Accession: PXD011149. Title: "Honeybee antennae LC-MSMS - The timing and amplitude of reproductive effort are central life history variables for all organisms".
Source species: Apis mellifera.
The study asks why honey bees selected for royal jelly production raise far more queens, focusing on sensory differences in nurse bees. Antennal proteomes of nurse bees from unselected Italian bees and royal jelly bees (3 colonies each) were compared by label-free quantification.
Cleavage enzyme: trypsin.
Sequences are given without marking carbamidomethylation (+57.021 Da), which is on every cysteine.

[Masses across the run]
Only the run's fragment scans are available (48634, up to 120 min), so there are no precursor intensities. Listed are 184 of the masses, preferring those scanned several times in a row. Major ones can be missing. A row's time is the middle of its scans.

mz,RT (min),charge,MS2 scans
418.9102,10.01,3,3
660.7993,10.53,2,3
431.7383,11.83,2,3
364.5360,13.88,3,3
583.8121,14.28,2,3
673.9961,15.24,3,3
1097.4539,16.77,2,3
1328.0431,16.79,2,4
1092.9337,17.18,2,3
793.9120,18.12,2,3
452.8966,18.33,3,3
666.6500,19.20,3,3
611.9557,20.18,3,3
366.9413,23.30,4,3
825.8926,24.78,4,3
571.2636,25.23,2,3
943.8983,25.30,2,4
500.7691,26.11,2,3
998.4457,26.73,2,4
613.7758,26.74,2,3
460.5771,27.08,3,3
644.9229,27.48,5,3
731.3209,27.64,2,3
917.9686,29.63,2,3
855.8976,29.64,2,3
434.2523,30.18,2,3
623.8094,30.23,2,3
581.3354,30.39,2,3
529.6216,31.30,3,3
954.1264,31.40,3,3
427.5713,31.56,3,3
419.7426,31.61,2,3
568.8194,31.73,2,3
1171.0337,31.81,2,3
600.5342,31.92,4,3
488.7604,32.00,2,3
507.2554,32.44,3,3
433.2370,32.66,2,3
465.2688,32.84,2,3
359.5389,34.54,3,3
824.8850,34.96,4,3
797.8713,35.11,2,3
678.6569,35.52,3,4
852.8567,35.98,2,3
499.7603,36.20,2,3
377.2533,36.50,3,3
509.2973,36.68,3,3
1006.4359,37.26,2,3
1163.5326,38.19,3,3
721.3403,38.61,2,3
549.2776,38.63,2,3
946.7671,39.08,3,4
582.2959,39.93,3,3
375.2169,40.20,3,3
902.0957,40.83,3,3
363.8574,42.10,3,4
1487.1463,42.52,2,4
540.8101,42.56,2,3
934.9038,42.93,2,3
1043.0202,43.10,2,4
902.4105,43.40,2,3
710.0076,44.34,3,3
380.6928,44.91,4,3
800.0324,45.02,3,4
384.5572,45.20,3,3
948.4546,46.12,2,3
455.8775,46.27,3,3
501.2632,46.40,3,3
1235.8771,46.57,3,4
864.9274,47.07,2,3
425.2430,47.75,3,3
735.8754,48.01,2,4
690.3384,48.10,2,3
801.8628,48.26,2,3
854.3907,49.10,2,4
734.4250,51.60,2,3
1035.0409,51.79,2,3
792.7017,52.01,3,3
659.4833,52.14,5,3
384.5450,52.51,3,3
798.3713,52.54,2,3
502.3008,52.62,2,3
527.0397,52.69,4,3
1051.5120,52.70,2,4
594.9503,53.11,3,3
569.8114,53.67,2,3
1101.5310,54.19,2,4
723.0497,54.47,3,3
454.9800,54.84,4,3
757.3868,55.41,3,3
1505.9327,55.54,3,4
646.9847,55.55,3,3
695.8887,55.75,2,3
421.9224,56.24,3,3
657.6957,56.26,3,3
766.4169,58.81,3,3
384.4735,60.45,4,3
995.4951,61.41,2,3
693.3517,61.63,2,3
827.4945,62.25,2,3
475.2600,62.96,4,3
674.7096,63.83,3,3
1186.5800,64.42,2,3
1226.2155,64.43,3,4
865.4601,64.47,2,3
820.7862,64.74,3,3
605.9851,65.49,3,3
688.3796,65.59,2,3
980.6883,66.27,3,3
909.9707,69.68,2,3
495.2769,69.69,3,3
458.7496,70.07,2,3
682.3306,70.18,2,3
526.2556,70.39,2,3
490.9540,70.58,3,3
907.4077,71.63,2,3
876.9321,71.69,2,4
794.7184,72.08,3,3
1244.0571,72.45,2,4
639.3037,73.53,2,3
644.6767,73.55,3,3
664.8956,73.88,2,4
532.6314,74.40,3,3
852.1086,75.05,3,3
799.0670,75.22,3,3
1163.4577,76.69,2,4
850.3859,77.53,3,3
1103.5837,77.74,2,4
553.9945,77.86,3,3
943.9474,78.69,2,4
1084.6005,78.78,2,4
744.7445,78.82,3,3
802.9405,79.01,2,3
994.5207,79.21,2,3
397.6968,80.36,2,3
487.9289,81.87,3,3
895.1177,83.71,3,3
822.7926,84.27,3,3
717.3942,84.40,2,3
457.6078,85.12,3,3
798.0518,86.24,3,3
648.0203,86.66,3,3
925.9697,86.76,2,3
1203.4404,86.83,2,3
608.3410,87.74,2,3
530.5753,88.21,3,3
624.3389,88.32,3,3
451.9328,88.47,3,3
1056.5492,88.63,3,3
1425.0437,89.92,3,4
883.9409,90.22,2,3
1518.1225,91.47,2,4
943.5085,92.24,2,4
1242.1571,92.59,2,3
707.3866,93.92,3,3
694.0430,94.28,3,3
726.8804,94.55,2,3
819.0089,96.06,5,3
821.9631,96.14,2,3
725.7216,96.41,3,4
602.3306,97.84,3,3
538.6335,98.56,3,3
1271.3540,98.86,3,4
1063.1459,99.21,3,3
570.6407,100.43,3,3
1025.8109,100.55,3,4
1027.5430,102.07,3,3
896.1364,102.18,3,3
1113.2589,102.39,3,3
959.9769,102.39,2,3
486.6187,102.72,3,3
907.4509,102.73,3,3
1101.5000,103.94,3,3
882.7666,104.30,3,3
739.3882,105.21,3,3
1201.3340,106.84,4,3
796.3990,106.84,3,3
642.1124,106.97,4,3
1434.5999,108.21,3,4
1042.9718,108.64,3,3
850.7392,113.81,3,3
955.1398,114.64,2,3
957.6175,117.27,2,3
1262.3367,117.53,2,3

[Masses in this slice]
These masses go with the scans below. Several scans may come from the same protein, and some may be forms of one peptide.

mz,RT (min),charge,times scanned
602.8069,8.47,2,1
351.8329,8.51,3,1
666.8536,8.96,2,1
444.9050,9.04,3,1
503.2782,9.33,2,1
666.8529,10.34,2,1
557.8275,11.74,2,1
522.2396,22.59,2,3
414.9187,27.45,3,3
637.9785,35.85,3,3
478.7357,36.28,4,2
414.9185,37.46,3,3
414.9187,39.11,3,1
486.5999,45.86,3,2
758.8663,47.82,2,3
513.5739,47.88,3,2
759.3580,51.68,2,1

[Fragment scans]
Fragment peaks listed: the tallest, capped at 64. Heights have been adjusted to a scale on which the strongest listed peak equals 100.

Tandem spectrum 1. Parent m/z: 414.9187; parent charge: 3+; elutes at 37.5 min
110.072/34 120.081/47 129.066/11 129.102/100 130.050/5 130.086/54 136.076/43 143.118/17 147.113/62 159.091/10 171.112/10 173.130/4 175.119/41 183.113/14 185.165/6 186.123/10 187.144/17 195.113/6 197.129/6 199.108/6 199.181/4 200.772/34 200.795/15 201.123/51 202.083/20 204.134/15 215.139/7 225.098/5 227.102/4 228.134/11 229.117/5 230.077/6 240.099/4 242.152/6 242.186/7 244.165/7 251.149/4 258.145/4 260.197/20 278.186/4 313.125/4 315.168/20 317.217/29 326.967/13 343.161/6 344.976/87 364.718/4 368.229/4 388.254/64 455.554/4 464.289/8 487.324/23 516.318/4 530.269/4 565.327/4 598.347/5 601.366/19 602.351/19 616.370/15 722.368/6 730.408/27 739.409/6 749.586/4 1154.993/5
Putative IDs:
1. KKLEQEVAGLK: 99%
Protein: Myosin heavy chain, muscle isoform X18 (LOC409843, A0A7M7MLV4)
Interpreted peaks:
mz,ion
147.113,y1
260.197,y2
317.217,y3
388.254,y4
487.324,y5
244.165,y5 2+
616.370,y6
129.102,b2 2+
130.086,y1-NH3
242.186,y2-H2O
228.134,int. VAG
242.152,int. AGL

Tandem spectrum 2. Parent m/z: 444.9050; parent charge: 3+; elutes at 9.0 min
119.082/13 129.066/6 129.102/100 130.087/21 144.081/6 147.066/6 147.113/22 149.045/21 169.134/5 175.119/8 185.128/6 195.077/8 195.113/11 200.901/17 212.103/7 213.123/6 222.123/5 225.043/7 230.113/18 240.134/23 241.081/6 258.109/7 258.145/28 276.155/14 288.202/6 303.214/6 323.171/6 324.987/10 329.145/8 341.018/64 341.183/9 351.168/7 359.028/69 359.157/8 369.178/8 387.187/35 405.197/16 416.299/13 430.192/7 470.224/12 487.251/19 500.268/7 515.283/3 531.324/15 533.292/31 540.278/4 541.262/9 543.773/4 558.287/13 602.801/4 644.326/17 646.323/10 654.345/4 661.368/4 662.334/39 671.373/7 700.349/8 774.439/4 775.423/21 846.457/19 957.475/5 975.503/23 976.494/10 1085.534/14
Putative IDs:
1. KTQEALEKEEK: 99%
Protein: Myosin heavy chain, muscle isoform X18 (LOC409843, A0A7M7MLV4)
Interpreted peaks:
mz,ion
147.113,y1
276.155,y2
405.197,y3
533.292,y4
662.334,y5
775.423,y6
846.457,y7
975.503,y8
602.801,y10 2+
487.251,b4
558.287,b5
671.373,b6
129.102,y1-H2O
130.087,y1-NH3
258.145,y2-H2O
387.187,y3-H2O
515.283,y4-H2O
644.326,y5-H2O
543.773,y9-NH3 2+
213.123,b2-NH3
341.183,b3-NH3
470.224,b4-NH3
540.278,b5-H2O
541.262,b5-NH3
654.345,b6-NH3
185.128,int. AL
212.103,int. TQ-H2O
230.113,int. TQ
258.109,int. QE
329.145,int. QEA
359.157,int. TQE
430.192,int. TQEA
500.268,int. LEKE

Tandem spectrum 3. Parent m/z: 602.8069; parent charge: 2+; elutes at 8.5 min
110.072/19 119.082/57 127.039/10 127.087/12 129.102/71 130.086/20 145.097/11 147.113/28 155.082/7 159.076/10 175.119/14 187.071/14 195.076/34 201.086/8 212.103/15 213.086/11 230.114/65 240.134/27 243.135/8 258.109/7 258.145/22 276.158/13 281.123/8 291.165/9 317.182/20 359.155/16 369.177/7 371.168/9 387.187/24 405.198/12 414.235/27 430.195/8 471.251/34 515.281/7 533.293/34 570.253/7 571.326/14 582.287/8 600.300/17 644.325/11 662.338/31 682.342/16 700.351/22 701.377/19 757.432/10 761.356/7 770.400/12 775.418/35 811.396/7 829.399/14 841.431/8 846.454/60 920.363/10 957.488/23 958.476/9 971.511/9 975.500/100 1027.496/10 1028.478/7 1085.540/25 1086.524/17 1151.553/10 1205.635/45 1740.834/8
Compared with scan 2, this peptide measures about 128.09 Da lighter. The peaks in common include that scan's y1, y2, y3, y4, y5, y6, y7 and y8. Moved by the same mass: scan 2's b4 to 359.155 (b3 here), b5 to 430.195 (b4 here).
Putative IDs:
1. TQEALEKEEK: 99%
Protein: Myosin heavy chain, muscle isoform X18 (LOC409843, A0A7M7MLV4)
Interpreted peaks:
mz,ion
147.113,y1
276.158,y2
405.198,y3
533.293,y4
662.338,y5
775.418,y6
846.454,y7
975.500,y8
230.114,b2
359.155,b3
430.195,b4
129.102,y1-H2O
130.086,y1-NH3
258.145,y2-H2O
387.187,y3-H2O
515.281,y4-H2O
644.325,y5-H2O
957.488,y8-H2O
958.476,y8-NH3
1085.540,y9-H2O
1086.524,y9-NH3
212.103,b2-H2O
213.086,b2-NH3
201.086,int. EA
243.135,int. LE
258.109,int. QE

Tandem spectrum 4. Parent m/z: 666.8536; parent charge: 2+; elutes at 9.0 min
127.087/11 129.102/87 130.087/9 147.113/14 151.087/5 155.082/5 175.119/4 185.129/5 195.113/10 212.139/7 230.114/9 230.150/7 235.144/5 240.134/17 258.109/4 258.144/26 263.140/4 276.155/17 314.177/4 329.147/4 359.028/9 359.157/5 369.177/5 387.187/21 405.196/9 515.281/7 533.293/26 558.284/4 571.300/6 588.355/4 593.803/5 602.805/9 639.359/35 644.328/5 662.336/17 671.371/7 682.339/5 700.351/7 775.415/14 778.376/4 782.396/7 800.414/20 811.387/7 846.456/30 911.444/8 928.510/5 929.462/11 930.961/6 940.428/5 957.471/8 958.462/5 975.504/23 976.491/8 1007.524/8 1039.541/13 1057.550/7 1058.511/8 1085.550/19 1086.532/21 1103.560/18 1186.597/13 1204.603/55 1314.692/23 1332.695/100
The same neutral mass as scan 2, in a different charge state and at about the same time. Shared peaks include that scan's y2, y3, y4, y5, y6, y7, y8 and y10 2+.
Putative IDs:
1. KTQEALEKEEK: 99%
Protein: Myosin heavy chain, muscle isoform X18 (LOC409843, A0A7M7MLV4)
Interpreted peaks:
mz,ion
147.113,y1
276.155,y2
405.196,y3
533.293,y4
662.336,y5
775.415,y6
846.456,y7
975.504,y8
1103.560,y9
1204.603,y10
602.805,y10 2+
230.150,b2
558.284,b5
671.371,b6
800.414,b7
928.510,b8
1057.550,b9
1186.597,b10
593.803,b10 2+
129.102,y1-H2O
130.087,y1-NH3
258.144,y2-H2O
387.187,y3-H2O
515.281,y4-H2O
644.328,y5-H2O
958.462,y8-NH3
1085.550,y9-H2O
1086.532,y9-NH3
212.139,b2-H2O
782.396,b7-H2O
1039.541,b9-H2O
1332.695,precursor
185.129,int. AL
230.114,int. TQ
258.109,int. QE
329.147,int. QEA
359.157,int. TQE

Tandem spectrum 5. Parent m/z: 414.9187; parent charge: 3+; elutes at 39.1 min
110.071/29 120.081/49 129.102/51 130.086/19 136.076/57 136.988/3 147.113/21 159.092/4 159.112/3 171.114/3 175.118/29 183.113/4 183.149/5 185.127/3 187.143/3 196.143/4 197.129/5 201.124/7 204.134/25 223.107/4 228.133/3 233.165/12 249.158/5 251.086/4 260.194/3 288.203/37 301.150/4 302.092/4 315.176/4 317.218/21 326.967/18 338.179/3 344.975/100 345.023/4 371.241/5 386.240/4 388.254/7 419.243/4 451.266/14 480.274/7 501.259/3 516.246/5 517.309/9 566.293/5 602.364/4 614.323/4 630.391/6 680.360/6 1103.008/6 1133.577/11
The same precursor as scan 1, but 2 min later. The peaks in common include scan 1's b2 2+, y1, y2, y3 and y4.
Putative IDs:
1. KKLEQEVAGLK: 99%
Protein: Myosin heavy chain, muscle isoform X18 (LOC409843, A0A7M7MLV4)
Interpreted peaks:
mz,ion
147.113,y1
260.194,y2
317.218,y3
159.112,y3 2+
388.254,y4
129.102,b2 2+
130.086,y1-NH3
419.243,b7-H2O 2+
228.133,int. VAG

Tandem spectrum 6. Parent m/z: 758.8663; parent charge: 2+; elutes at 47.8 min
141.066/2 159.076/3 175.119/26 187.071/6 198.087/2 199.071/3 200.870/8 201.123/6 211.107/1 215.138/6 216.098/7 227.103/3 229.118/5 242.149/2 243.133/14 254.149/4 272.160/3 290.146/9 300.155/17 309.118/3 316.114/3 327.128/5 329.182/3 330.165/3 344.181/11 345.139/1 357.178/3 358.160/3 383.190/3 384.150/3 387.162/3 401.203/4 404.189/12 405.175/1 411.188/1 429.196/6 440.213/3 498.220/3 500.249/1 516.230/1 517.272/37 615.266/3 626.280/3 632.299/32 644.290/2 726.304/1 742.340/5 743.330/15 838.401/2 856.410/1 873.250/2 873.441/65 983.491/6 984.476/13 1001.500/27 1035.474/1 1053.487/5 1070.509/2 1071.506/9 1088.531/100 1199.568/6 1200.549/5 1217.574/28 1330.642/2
Putative IDs:
1. ADLESQLQDLNDR: 99%
Protein: Myosin heavy chain, muscle isoform X18 (LOC409843, A0A7M7MLV4)
Interpreted peaks:
mz,ion
175.119,y1
290.146,y2
404.189,y3
517.272,y4
632.299,y5
873.441,y7
1001.500,y8
1088.531,y9
1217.574,y10
187.071,b2
300.155,b3
429.196,b4
516.230,b5
644.290,b6
387.162,y3-NH3
500.249,y4-NH3
615.266,y5-NH3
742.340,y6-H2O
743.330,y6-NH3
856.410,y7-NH3
983.491,y8-H2O
984.476,y8-NH3
1071.506,y9-NH3
1199.568,y10-H2O
1200.549,y10-NH3
411.188,b4-H2O
498.220,b5-H2O
626.280,b6-H2O
159.076,a2
272.160,a3
401.203,a4
198.087,int. SQ-H2O
201.123,int. DL-CO
215.138,int. LE-CO
216.098,int. SQ
229.118,int. DL
242.149,int. QL
243.133,int. LE
327.128,int. ESQ-H2O
329.182,int. SQL
330.165,int. LES
345.139,int. ESQ
357.178,int. LQD
358.160,int. DLE

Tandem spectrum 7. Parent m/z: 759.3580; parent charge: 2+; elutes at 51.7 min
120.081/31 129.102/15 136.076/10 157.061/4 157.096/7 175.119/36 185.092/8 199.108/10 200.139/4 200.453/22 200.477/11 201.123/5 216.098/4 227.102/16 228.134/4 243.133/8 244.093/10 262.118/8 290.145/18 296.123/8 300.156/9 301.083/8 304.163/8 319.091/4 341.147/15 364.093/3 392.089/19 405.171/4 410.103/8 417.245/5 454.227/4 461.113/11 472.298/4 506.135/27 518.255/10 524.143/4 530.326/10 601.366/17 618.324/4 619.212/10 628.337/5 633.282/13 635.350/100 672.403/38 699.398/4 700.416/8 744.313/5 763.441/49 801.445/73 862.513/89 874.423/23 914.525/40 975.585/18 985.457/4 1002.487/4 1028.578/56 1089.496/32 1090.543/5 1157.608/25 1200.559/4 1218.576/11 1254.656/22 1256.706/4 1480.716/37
Against scan 6, the neutral mass is about 0.98 Da heavier. Recurring here: that scan's b3, y1 and y2. Shifted by that mass: that scan's y3 to 405.171, y4 to 518.255, y5 to 633.282, y7 to 874.423, y8 to 1002.487.
Putative IDs:
1. ADLESQLQDLN(deam)DR: 99%
Protein: Myosin heavy chain, muscle isoform X18 (LOC409843, A0A7M7MLV4)
Interpreted peaks:
mz,ion
175.119,y1
290.145,y2
405.171,y3
518.255,y4
633.282,y5
874.423,y7
1002.487,y8
300.156,b3
744.313,y6-NH3
985.457,y8-NH3
1200.559,y10-H2O

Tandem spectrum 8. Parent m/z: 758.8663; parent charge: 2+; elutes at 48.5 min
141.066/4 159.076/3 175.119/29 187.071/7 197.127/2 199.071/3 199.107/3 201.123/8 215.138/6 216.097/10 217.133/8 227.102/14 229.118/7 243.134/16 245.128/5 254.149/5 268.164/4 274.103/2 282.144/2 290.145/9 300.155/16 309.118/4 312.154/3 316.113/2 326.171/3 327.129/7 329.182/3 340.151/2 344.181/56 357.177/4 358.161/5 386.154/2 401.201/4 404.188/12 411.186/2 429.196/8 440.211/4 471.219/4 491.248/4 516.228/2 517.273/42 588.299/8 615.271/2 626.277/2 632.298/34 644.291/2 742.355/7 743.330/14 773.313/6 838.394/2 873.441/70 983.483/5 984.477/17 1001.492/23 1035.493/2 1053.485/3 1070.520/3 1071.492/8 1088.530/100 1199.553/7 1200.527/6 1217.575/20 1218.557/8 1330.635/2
Same precursor as scan 6. The peaks in common include that scan's y2, y3, y4, y5, y7, y8, y9 and y10.
Putative IDs:
1. ADLESQLQDLNDR: 99%
Protein: Myosin heavy chain, muscle isoform X18 (LOC409843, A0A7M7MLV4)
Interpreted peaks:
mz,ion
175.119,y1
290.145,y2
404.188,y3
517.273,y4
632.298,y5
873.441,y7
1001.492,y8
1088.530,y9
1217.575,y10
187.071,b2
300.155,b3
429.196,b4
516.228,b5
644.291,b6
615.271,y5-NH3
743.330,y6-NH3
983.483,y8-H2O
984.477,y8-NH3
1070.520,y9-H2O
1199.553,y10-H2O
282.144,b3-H2O
411.186,b4-H2O
626.277,b6-H2O
159.076,a2
401.201,a4
201.123,int. DL-CO
215.138,int. LE-CO
216.097,int. SQ
229.118,int. DL
243.134,int. LE
329.182,int. SQL
340.151,int. DLE-H2O
357.177,int. LQD
358.161,int. DLE
471.219,int. QDLN

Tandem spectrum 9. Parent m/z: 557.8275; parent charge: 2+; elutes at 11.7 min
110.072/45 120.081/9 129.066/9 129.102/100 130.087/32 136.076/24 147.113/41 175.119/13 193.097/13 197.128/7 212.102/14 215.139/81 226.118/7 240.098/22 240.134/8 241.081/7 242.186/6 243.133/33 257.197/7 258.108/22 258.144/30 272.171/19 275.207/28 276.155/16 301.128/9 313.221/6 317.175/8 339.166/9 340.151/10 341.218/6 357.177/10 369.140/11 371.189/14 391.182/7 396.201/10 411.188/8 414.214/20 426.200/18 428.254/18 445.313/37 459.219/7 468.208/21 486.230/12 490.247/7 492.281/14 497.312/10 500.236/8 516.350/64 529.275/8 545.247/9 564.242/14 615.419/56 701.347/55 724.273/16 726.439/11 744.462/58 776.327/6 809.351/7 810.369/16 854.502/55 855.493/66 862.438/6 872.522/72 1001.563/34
Putative IDs:
1. LEQEVAGLKK: 99%
Protein: Myosin heavy chain, muscle isoform X18 (LOC409843, A0A7M7MLV4)
Interpreted peaks:
mz,ion
147.113,y1
275.207,y2
445.313,y4
516.350,y5
615.419,y6
744.462,y7
872.522,y8
1001.563,y9
243.133,b2
371.189,b3
500.236,b4
129.102,y1-H2O
130.087,y1-NH3
257.197,y2-H2O
854.502,y8-H2O
855.493,y8-NH3
428.254,y8-NH3 2+
492.281,y9-H2O 2+
215.139,a2
129.066,int. AG
240.098,int. EQ-H2O
242.186,int. LK
258.108,int. EQ
339.166,int. QEV-H2O
341.218,int. VAGL
357.177,int. QEV

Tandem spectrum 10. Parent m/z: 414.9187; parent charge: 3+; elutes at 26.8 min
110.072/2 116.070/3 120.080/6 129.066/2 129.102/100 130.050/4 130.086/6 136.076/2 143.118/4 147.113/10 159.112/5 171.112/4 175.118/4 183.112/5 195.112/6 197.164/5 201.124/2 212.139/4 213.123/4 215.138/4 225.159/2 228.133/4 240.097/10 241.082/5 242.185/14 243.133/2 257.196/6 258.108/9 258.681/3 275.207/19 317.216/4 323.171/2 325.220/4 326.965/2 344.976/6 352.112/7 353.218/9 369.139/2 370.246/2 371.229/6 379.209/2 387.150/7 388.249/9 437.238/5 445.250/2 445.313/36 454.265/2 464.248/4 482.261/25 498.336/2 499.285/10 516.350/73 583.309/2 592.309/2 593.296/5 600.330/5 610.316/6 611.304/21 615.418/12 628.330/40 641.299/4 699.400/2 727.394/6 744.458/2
Compared with scan 9, this peptide measures about 128.09 Da heavier. Shared peaks include scan 9's y1, y2, y4, y5, y6 and y7. Moved by the same mass: scan 9's b2 to 371.229 (b3 here), b3 to 499.285 (b4 here), b4 to 628.330 (b5 here).
Putative IDs:
1. KLEQEVAGLKK: 99%
Protein: Myosin heavy chain, muscle isoform X18 (LOC409843, A0A7M7MLV4)
Interpreted peaks:
mz,ion
147.113,y1
275.207,y2
445.313,y4
516.350,y5
258.681,y5 2+
615.418,y6
744.458,y7
242.185,b2
371.229,b3
499.285,b4
628.330,b5
727.394,b6
129.102,y1-H2O
130.086,y1-NH3
257.196,y2-H2O
225.159,b2-NH3
353.218,b3-H2O
482.261,b4-NH3
610.316,b5-H2O
611.304,b5-NH3
699.400,a6
129.066,int. AG
143.118,int. VA-CO
171.112,int. VA
215.138,int. LE-CO
228.133,int. VAG
240.097,int. EQ-H2O
243.133,int. LE
258.108,int. EQ
369.139,int. EQE-H2O
370.246,int. AGLK
387.150,int. EQE

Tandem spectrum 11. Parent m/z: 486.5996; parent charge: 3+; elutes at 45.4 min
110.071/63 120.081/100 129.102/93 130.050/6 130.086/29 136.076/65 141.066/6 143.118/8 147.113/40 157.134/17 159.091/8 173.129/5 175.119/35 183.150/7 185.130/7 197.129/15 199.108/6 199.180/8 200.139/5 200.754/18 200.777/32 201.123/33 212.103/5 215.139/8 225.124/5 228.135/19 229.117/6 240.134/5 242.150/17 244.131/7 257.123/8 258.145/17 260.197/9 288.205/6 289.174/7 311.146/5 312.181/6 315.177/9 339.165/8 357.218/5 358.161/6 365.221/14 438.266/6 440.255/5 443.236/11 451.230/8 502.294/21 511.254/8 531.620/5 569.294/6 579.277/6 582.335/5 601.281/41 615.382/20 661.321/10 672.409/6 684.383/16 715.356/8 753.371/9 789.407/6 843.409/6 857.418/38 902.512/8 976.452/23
Putative IDs:
1. KDIEDLELNLQK: 99%
Protein: Myosin heavy chain, muscle isoform X18 (LOC409843, A0A7M7MLV4)
Interpreted peaks:
mz,ion
147.113,y1
502.294,y4
615.382,y5
244.131,b2
357.218,b3
601.281,b5
843.409,b7
129.102,y1-H2O
130.086,y1-NH3
258.145,y2-NH3

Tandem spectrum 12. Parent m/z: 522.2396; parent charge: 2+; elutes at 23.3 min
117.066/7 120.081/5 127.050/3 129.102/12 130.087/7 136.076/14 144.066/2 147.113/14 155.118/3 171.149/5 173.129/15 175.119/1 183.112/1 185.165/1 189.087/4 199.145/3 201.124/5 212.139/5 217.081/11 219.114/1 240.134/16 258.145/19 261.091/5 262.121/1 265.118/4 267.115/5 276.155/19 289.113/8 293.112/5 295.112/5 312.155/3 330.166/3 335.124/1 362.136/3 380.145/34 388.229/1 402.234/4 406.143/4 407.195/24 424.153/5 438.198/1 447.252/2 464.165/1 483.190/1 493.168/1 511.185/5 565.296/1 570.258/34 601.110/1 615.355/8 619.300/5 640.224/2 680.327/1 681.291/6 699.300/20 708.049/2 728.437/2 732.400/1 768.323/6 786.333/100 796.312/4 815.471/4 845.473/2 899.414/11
Putative IDs:
1. GSLSEYMEK: 99%
Protein: Myosin heavy chain, muscle isoform X18 (LOC409843, A0A7M7MLV4)
Interpreted peaks:
mz,ion
147.113,y1
276.155,y2
407.195,y3
570.258,y4
699.300,y5
786.333,y6
899.414,y7
258.145,b3
768.323,b7
129.102,y1-H2O
130.087,y1-NH3
681.291,y5-H2O
127.050,b2-H2O
240.134,b3-H2O
117.066,a2
173.129,int. SL-CO
183.112,int. SL-H2O
189.087,int. SE-CO
201.124,int. SL
217.081,int. SE
261.091,int. ME
265.118,int. EY-CO
267.115,int. YM-CO
293.112,int. EY
295.112,int. YM
312.155,int. LSE-H2O
330.166,int. LSE
362.136,int. SEY-H2O
380.145,int. SEY
406.143,int. EYM-H2O
424.153,int. EYM
511.185,int. SEYM
136.076,imm Y

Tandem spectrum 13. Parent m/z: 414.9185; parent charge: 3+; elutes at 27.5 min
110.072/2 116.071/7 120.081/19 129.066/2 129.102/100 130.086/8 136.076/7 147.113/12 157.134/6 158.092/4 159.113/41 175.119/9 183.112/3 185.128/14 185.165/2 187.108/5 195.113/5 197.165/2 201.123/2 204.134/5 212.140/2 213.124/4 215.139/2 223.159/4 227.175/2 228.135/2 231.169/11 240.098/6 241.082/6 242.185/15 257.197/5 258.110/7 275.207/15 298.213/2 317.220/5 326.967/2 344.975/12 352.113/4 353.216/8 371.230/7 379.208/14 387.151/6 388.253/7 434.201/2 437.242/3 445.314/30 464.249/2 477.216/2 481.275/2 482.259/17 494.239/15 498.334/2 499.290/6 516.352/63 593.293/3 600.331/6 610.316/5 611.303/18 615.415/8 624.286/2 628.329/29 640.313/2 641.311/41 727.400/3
Same precursor as scan 10. The peaks in common include scan 10's b4, b5, b6, y1, y2, y4, y5 and y6.
Putative IDs:
1. KLEQEVAGLKK: 99%
Protein: Myosin heavy chain, muscle isoform X18 (LOC409843, A0A7M7MLV4)
Interpreted peaks:
mz,ion
147.113,y1
275.207,y2
445.314,y4
223.159,y4 2+
516.352,y5
615.415,y6
242.185,b2
371.230,b3
499.290,b4
628.329,b5
727.400,b6
129.102,y1-H2O
130.086,y1-NH3
257.197,y2-H2O
353.216,b3-H2O
481.275,b4-H2O
482.259,b4-NH3
610.316,b5-H2O
611.303,b5-NH3
600.331,a5
228.135,int. VAG
387.151,int. EQE

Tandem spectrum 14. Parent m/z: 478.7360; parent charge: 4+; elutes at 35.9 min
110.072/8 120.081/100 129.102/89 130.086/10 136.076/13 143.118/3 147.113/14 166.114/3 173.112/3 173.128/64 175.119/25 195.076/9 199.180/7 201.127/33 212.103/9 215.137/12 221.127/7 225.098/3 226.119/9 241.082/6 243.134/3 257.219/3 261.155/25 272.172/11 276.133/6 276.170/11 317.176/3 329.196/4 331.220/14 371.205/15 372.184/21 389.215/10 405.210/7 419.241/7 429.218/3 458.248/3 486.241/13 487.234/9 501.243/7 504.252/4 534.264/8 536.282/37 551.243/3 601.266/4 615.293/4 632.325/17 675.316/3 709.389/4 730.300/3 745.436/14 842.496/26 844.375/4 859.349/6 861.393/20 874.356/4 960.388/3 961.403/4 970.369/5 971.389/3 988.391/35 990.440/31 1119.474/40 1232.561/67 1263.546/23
Putative IDs:
1. FKEEEDTRNNLFQNK: 99%
Protein: Myosin heavy chain, muscle isoform X18 (LOC409843, A0A7M7MLV4)
Interpreted peaks:
mz,ion
147.113,y1
261.155,y2
389.215,y3
536.282,y4
276.170,b2
405.210,b3
534.264,b4
1263.546,b10
129.102,y1-H2O
130.086,y1-NH3
371.205,y3-H2O
372.184,y3-NH3
486.241,int. TRNN
120.081,imm F

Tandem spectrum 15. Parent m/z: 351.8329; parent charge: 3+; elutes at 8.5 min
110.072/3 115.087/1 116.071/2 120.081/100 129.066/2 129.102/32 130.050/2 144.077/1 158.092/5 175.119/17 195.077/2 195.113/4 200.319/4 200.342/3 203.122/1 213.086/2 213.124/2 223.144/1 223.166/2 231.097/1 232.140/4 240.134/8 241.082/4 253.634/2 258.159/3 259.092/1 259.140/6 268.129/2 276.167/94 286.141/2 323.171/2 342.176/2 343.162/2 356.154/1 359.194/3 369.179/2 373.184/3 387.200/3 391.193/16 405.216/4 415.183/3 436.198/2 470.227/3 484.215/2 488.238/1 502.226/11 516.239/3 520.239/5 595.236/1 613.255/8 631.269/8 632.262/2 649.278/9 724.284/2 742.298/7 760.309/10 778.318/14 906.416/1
Putative IDs:
1. FKEEEDTR: 99%
Protein: Myosin heavy chain, muscle isoform X18 (LOC409843, A0A7M7MLV4)
Interpreted peaks:
mz,ion
175.119,y1
391.193,y3
520.239,y4
649.278,y5
906.416,y7
276.167,b2
405.216,b3
778.318,b6
158.092,y1-NH3
373.184,y3-H2O
502.226,y4-H2O
631.269,y5-H2O
632.262,y5-NH3
258.159,b2-H2O
259.140,b2-NH3
387.200,b3-H2O
516.239,b4-H2O
760.309,b6-H2O
231.097,int. EE-CO
241.082,int. EE-H2O
259.092,int. EE
120.081,imm F

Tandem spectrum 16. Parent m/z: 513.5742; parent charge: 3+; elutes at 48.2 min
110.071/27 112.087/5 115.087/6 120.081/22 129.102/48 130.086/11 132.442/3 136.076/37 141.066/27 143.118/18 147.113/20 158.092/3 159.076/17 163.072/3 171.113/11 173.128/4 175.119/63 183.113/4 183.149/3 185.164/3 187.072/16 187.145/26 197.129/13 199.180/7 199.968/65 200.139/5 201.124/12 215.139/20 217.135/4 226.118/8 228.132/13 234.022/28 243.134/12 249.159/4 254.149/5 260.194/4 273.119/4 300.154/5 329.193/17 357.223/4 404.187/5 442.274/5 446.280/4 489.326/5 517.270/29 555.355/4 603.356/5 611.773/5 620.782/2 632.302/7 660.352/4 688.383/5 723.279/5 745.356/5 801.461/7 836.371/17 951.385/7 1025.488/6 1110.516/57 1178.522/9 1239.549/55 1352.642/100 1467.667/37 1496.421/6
Compared with scan 6, the neutral mass is about 21.98 Da heavier. The peaks in common include scan 6's b2, b3, y1, y3 and y4. Moved by the same mass: that scan's y9 to 1110.516, y10 to 1239.549.
Putative IDs:
1. ADLESQLQDLNDR plus a sodium ion in place of a proton (+21.982 Da), site not determined: 90%
Protein: Myosin heavy chain, muscle isoform X18 (LOC409843, A0A7M7MLV4)
Interpreted peaks:
mz,ion
175.119,y1
404.187,y3
517.270,y4
1110.516,y9
1239.549,y10
1352.642,y11
1467.667,y12
187.072,b2
300.154,b3
158.092,y1-NH3
273.119,y2-NH3
611.773,y10-NH3 2+
159.076,a2
112.087,imm R-NH3

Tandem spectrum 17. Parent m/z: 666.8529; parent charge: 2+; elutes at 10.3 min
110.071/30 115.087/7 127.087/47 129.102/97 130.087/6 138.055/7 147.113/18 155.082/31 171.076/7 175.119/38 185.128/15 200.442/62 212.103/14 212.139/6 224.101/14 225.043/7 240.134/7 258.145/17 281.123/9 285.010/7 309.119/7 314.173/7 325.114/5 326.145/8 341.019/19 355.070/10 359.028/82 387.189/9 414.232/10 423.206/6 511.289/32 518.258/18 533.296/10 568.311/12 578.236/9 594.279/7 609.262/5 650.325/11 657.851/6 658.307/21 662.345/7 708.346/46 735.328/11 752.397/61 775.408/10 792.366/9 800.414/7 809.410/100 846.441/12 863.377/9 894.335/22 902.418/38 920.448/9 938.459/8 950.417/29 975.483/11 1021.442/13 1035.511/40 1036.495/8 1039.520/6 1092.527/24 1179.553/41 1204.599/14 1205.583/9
The same precursor as scan 4. The peaks in common include scan 4's b7, y1, y4, y5, y6, y7, y8 and y10.
Putative IDs:
1. KTQEALEKEEK: 90%
Protein: Myosin heavy chain, muscle isoform X18 (LOC409843, A0A7M7MLV4)
Interpreted peaks:
mz,ion
147.113,y1
533.296,y4
662.345,y5
775.408,y6
846.441,y7
975.483,y8
1204.599,y10
800.414,b7
129.102,y1-H2O
130.087,y1-NH3
258.145,y2-H2O
387.189,y3-H2O
212.139,b2-H2O
657.851,precursor-H2O 2+

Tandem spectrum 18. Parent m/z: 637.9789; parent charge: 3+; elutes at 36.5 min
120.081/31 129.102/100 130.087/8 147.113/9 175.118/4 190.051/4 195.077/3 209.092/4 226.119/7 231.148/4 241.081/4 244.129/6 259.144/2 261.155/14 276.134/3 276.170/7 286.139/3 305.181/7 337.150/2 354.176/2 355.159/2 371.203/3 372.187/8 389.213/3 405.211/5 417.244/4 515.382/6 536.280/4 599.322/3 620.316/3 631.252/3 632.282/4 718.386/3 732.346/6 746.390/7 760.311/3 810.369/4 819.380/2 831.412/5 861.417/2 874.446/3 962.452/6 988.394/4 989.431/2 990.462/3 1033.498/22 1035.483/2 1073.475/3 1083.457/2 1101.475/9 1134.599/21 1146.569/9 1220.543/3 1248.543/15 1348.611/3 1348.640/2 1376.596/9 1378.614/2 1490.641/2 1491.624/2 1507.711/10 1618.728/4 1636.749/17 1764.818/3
The same neutral mass as scan 14, in a different charge state. The peaks in common include scan 14's b2, b3, y1, y2, y3 and y4.
Putative IDs:
1. FKEEEDTRNNLFQNK: 99%
Protein: Myosin heavy chain, muscle isoform X18 (LOC409843, A0A7M7MLV4)
Interpreted peaks:
mz,ion
147.113,y1
261.155,y2
389.213,y3
536.280,y4
1134.599,y9
1507.711,y12
1636.749,y13
276.170,b2
405.211,b3
1035.483,b8
632.282,b10 2+
129.102,y1-H2O
130.087,y1-NH3
244.129,y2-NH3
371.203,y3-H2O
372.187,y3-NH3
1618.728,y13-H2O
810.369,y13-NH3 2+
259.144,b2-NH3
760.311,b6-H2O
120.081,imm F
Looks chimeric with: KLAMVEADLER, 2+, precursor 637.84. Ions: y1 175.118, y3 417.244, y6 732.346, y8 962.452, y9 1033.498

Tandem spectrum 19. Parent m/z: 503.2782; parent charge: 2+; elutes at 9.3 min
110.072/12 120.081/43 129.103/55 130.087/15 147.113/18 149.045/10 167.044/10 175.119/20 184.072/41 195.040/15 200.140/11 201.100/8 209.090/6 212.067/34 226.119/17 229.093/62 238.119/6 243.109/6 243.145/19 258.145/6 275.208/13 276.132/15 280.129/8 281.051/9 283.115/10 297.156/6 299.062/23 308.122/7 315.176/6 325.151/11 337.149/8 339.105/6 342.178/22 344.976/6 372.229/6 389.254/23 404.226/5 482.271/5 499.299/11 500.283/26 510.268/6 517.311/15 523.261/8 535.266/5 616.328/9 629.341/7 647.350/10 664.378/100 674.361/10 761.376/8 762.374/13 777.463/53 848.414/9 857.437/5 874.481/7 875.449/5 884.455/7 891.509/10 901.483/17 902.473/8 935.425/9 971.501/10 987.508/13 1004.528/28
Putative IDs:
1. NNLFQNKK: 99%
Protein: Myosin heavy chain, muscle isoform X18 (LOC409843, A0A7M7MLV4)
Interpreted peaks:
mz,ion
147.113,y1
275.208,y2
389.254,y3
517.311,y4
664.378,y5
777.463,y6
891.509,y7
229.093,b2
342.178,b3
129.103,y1-H2O
130.087,y1-NH3
372.229,y3-NH3
499.299,y4-H2O
500.283,y4-NH3
647.350,y5-NH3
874.481,y7-NH3
212.067,b2-NH3
325.151,b3-NH3
201.100,a2
243.109,int. QN
243.145,int. NK
276.132,int. FQ
120.081,imm F

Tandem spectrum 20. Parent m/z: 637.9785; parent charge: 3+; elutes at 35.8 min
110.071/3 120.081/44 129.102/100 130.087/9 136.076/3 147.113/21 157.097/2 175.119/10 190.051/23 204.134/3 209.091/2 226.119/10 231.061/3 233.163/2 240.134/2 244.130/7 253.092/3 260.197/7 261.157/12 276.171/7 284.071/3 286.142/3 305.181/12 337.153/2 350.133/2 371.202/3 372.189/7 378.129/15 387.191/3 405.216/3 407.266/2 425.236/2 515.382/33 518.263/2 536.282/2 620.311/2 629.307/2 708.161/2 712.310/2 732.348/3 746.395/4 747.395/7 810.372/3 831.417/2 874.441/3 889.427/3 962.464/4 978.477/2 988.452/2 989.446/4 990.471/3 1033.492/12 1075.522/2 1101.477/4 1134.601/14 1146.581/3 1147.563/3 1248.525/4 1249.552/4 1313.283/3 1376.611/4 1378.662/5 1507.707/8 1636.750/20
The same precursor as scan 18. The peaks in common include that scan's b2, b3, y1, y2, y4, y9, y12 and y13.
Putative IDs:
1. FKEEEDTRNNLFQNK: 99%
Protein: Myosin heavy chain, muscle isoform X18 (LOC409843, A0A7M7MLV4)
Interpreted peaks:
mz,ion
147.113,y1
261.157,y2
536.282,y4
1134.601,y9
1378.662,y11
1507.707,y12
1636.750,y13
276.171,b2
405.216,b3
129.102,y1-H2O
130.087,y1-NH3
244.130,y2-NH3
371.202,y3-H2O
372.189,y3-NH3
746.395,y6-NH3
810.372,y13-NH3 2+
120.081,imm F

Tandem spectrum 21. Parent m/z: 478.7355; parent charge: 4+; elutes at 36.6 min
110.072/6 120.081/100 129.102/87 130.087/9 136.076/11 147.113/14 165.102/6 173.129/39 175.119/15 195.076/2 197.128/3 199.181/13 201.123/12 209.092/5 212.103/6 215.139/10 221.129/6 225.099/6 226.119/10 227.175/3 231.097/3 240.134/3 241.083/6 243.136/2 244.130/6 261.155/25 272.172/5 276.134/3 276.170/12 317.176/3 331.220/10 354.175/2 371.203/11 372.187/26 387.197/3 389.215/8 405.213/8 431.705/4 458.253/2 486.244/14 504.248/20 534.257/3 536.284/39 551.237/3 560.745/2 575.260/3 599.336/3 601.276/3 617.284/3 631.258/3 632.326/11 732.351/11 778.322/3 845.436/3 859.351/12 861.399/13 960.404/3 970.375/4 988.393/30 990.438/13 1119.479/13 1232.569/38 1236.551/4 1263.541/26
The same neutral mass as scan 20, in a different charge state. Shared peaks include scan 20's b2, b3, y1, y2 and y4.
Putative IDs:
1. FKEEEDTRNNLFQNK: 99%
Protein: Myosin heavy chain, muscle isoform X18 (LOC409843, A0A7M7MLV4)
Interpreted peaks:
mz,ion
147.113,y1
261.155,y2
389.215,y3
536.284,y4
276.170,b2
405.213,b3
534.257,b4
778.322,b6
575.260,b9 2+
1263.541,b10
129.102,y1-H2O
130.087,y1-NH3
244.130,y2-NH3
371.203,y3-H2O
372.187,y3-NH3
387.197,b3-H2O
486.244,int. TRNN
120.081,imm F

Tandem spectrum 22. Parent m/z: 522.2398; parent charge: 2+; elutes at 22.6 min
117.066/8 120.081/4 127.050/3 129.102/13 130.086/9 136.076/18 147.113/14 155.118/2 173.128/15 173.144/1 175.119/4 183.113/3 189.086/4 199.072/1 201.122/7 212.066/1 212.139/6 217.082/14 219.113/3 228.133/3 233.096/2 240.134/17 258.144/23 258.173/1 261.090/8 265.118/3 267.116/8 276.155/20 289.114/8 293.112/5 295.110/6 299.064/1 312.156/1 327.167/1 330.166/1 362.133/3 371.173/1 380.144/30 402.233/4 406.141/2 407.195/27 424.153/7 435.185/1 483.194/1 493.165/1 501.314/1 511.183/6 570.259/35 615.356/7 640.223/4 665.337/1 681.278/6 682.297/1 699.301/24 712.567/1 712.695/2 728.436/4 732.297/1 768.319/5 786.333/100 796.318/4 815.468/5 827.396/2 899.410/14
Same precursor as scan 12. The peaks in common include scan 12's b7, y1, y2, y3, y4, y5, y6 and y7.
Putative IDs:
1. GSLSEYMEK: 99%
Protein: Myosin heavy chain, muscle isoform X18 (LOC409843, A0A7M7MLV4)
Interpreted peaks:
mz,ion
147.113,y1
276.155,y2
407.195,y3
570.259,y4
699.301,y5
786.333,y6
899.410,y7
258.144,b3
768.319,b7
129.102,y1-H2O
130.086,y1-NH3
127.050,b2-H2O
240.134,b3-H2O
327.167,b4-H2O
117.066,a2
173.128,int. SL-CO
183.113,int. SL-H2O
189.086,int. SE-CO
199.072,int. SE-H2O
201.122,int. SL
217.082,int. SE
233.096,int. ME-CO
261.090,int. ME
265.118,int. EY-CO
267.116,int. YM-CO
293.112,int. EY
295.110,int. YM
312.156,int. LSE-H2O
330.166,int. LSE
362.133,int. SEY-H2O
380.144,int. SEY
406.141,int. EYM-H2O
424.153,int. EYM
511.183,int. SEYM
136.076,imm Y

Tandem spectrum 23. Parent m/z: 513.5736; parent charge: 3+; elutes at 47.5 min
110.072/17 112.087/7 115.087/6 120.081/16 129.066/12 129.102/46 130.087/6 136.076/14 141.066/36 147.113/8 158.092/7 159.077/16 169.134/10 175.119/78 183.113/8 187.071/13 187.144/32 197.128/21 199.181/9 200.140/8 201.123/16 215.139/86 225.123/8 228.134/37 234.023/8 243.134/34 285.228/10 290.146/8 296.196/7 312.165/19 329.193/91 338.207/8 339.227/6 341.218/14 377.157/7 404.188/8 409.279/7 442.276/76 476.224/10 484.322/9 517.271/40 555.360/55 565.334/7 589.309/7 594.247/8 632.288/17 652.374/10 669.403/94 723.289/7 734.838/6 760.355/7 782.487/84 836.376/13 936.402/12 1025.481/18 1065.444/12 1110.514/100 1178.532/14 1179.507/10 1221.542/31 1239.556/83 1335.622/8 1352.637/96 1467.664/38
Same precursor as scan 16. A modification may sit on another residue here, which would move the fragments between the two sites. The peaks in common include scan 16's b2, y1, y3, y4, y10, y11 and y12.
Putative IDs:
1. ADLESQLQDLNDR and a sodium ion in place of a proton (+21.982 Da), position not fixed by the fragments: 90%
Protein: Myosin heavy chain, muscle isoform X18 (LOC409843, A0A7M7MLV4)
Interpreted peaks:
mz,ion
175.119,y1
290.146,y2
404.188,y3
517.271,y4
760.355,y6
1239.556,y10
1352.637,y11
1467.664,y12
187.071,b2
158.092,y1-NH3
1221.542,y10-H2O
1335.622,y11-NH3
159.077,a2
112.087,imm R-NH3

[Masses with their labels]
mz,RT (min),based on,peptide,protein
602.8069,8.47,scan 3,TQEALEKEEK,"Myosin heavy chain, muscle isoform X18 (A0A7M7MLV4)"
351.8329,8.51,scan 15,FKEEEDTR,"Myosin heavy chain, muscle isoform X18 (A0A7M7MLV4)"
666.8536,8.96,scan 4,KTQEALEKEEK,"Myosin heavy chain, muscle isoform X18 (A0A7M7MLV4)"
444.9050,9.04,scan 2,KTQEALEKEEK,"Myosin heavy chain, muscle isoform X18 (A0A7M7MLV4)"
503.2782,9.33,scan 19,NNLFQNKK,"Myosin heavy chain, muscle isoform X18 (A0A7M7MLV4)"
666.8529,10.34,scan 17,KTQEALEKEEK,"Myosin heavy chain, muscle isoform X18 (A0A7M7MLV4)"
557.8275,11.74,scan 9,LEQEVAGLKK,"Myosin heavy chain, muscle isoform X18 (A0A7M7MLV4)"
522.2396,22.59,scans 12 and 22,GSLSEYMEK,"Myosin heavy chain, muscle isoform X18 (A0A7M7MLV4)"
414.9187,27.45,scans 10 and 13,KLEQEVAGLKK,"Myosin heavy chain, muscle isoform X18 (A0A7M7MLV4)"
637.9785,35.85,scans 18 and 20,FKEEEDTRNNLFQNK,"Myosin heavy chain, muscle isoform X18 (A0A7M7MLV4)"
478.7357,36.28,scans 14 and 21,FKEEEDTRNNLFQNK,"Myosin heavy chain, muscle isoform X18 (A0A7M7MLV4)"
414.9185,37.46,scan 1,KKLEQEVAGLK,"Myosin heavy chain, muscle isoform X18 (A0A7M7MLV4)"
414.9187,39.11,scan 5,KKLEQEVAGLK,"Myosin heavy chain, muscle isoform X18 (A0A7M7MLV4)"
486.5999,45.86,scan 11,KDIEDLELNLQK,"Myosin heavy chain, muscle isoform X18 (A0A7M7MLV4)"
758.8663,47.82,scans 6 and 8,ADLESQLQDLNDR,"Myosin heavy chain, muscle isoform X18 (A0A7M7MLV4)"
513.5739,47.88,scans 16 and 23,"ADLESQLQDLNDR plus a sodium ion in place of a proton (+21.982 Da), site not determined","Myosin heavy chain, muscle isoform X18 (A0A7M7MLV4)"
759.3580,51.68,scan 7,ADLESQLQDLN(deam)DR,"Myosin heavy chain, muscle isoform X18 (A0A7M7MLV4)"

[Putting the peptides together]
- Scans 1, 2, 3, 4, 5, 6, 7, 8, 9, 10, 11, 12, 13, 14, 15, 16, 17, 18, 19, 20, 21, 22 and 23: 11 peptides of Myosin heavy chain, muscle isoform X18 (LOC409843, A0A7M7MLV4). These scans cover residues 861-871, 899-907 and 916-966 of its 1966 residues.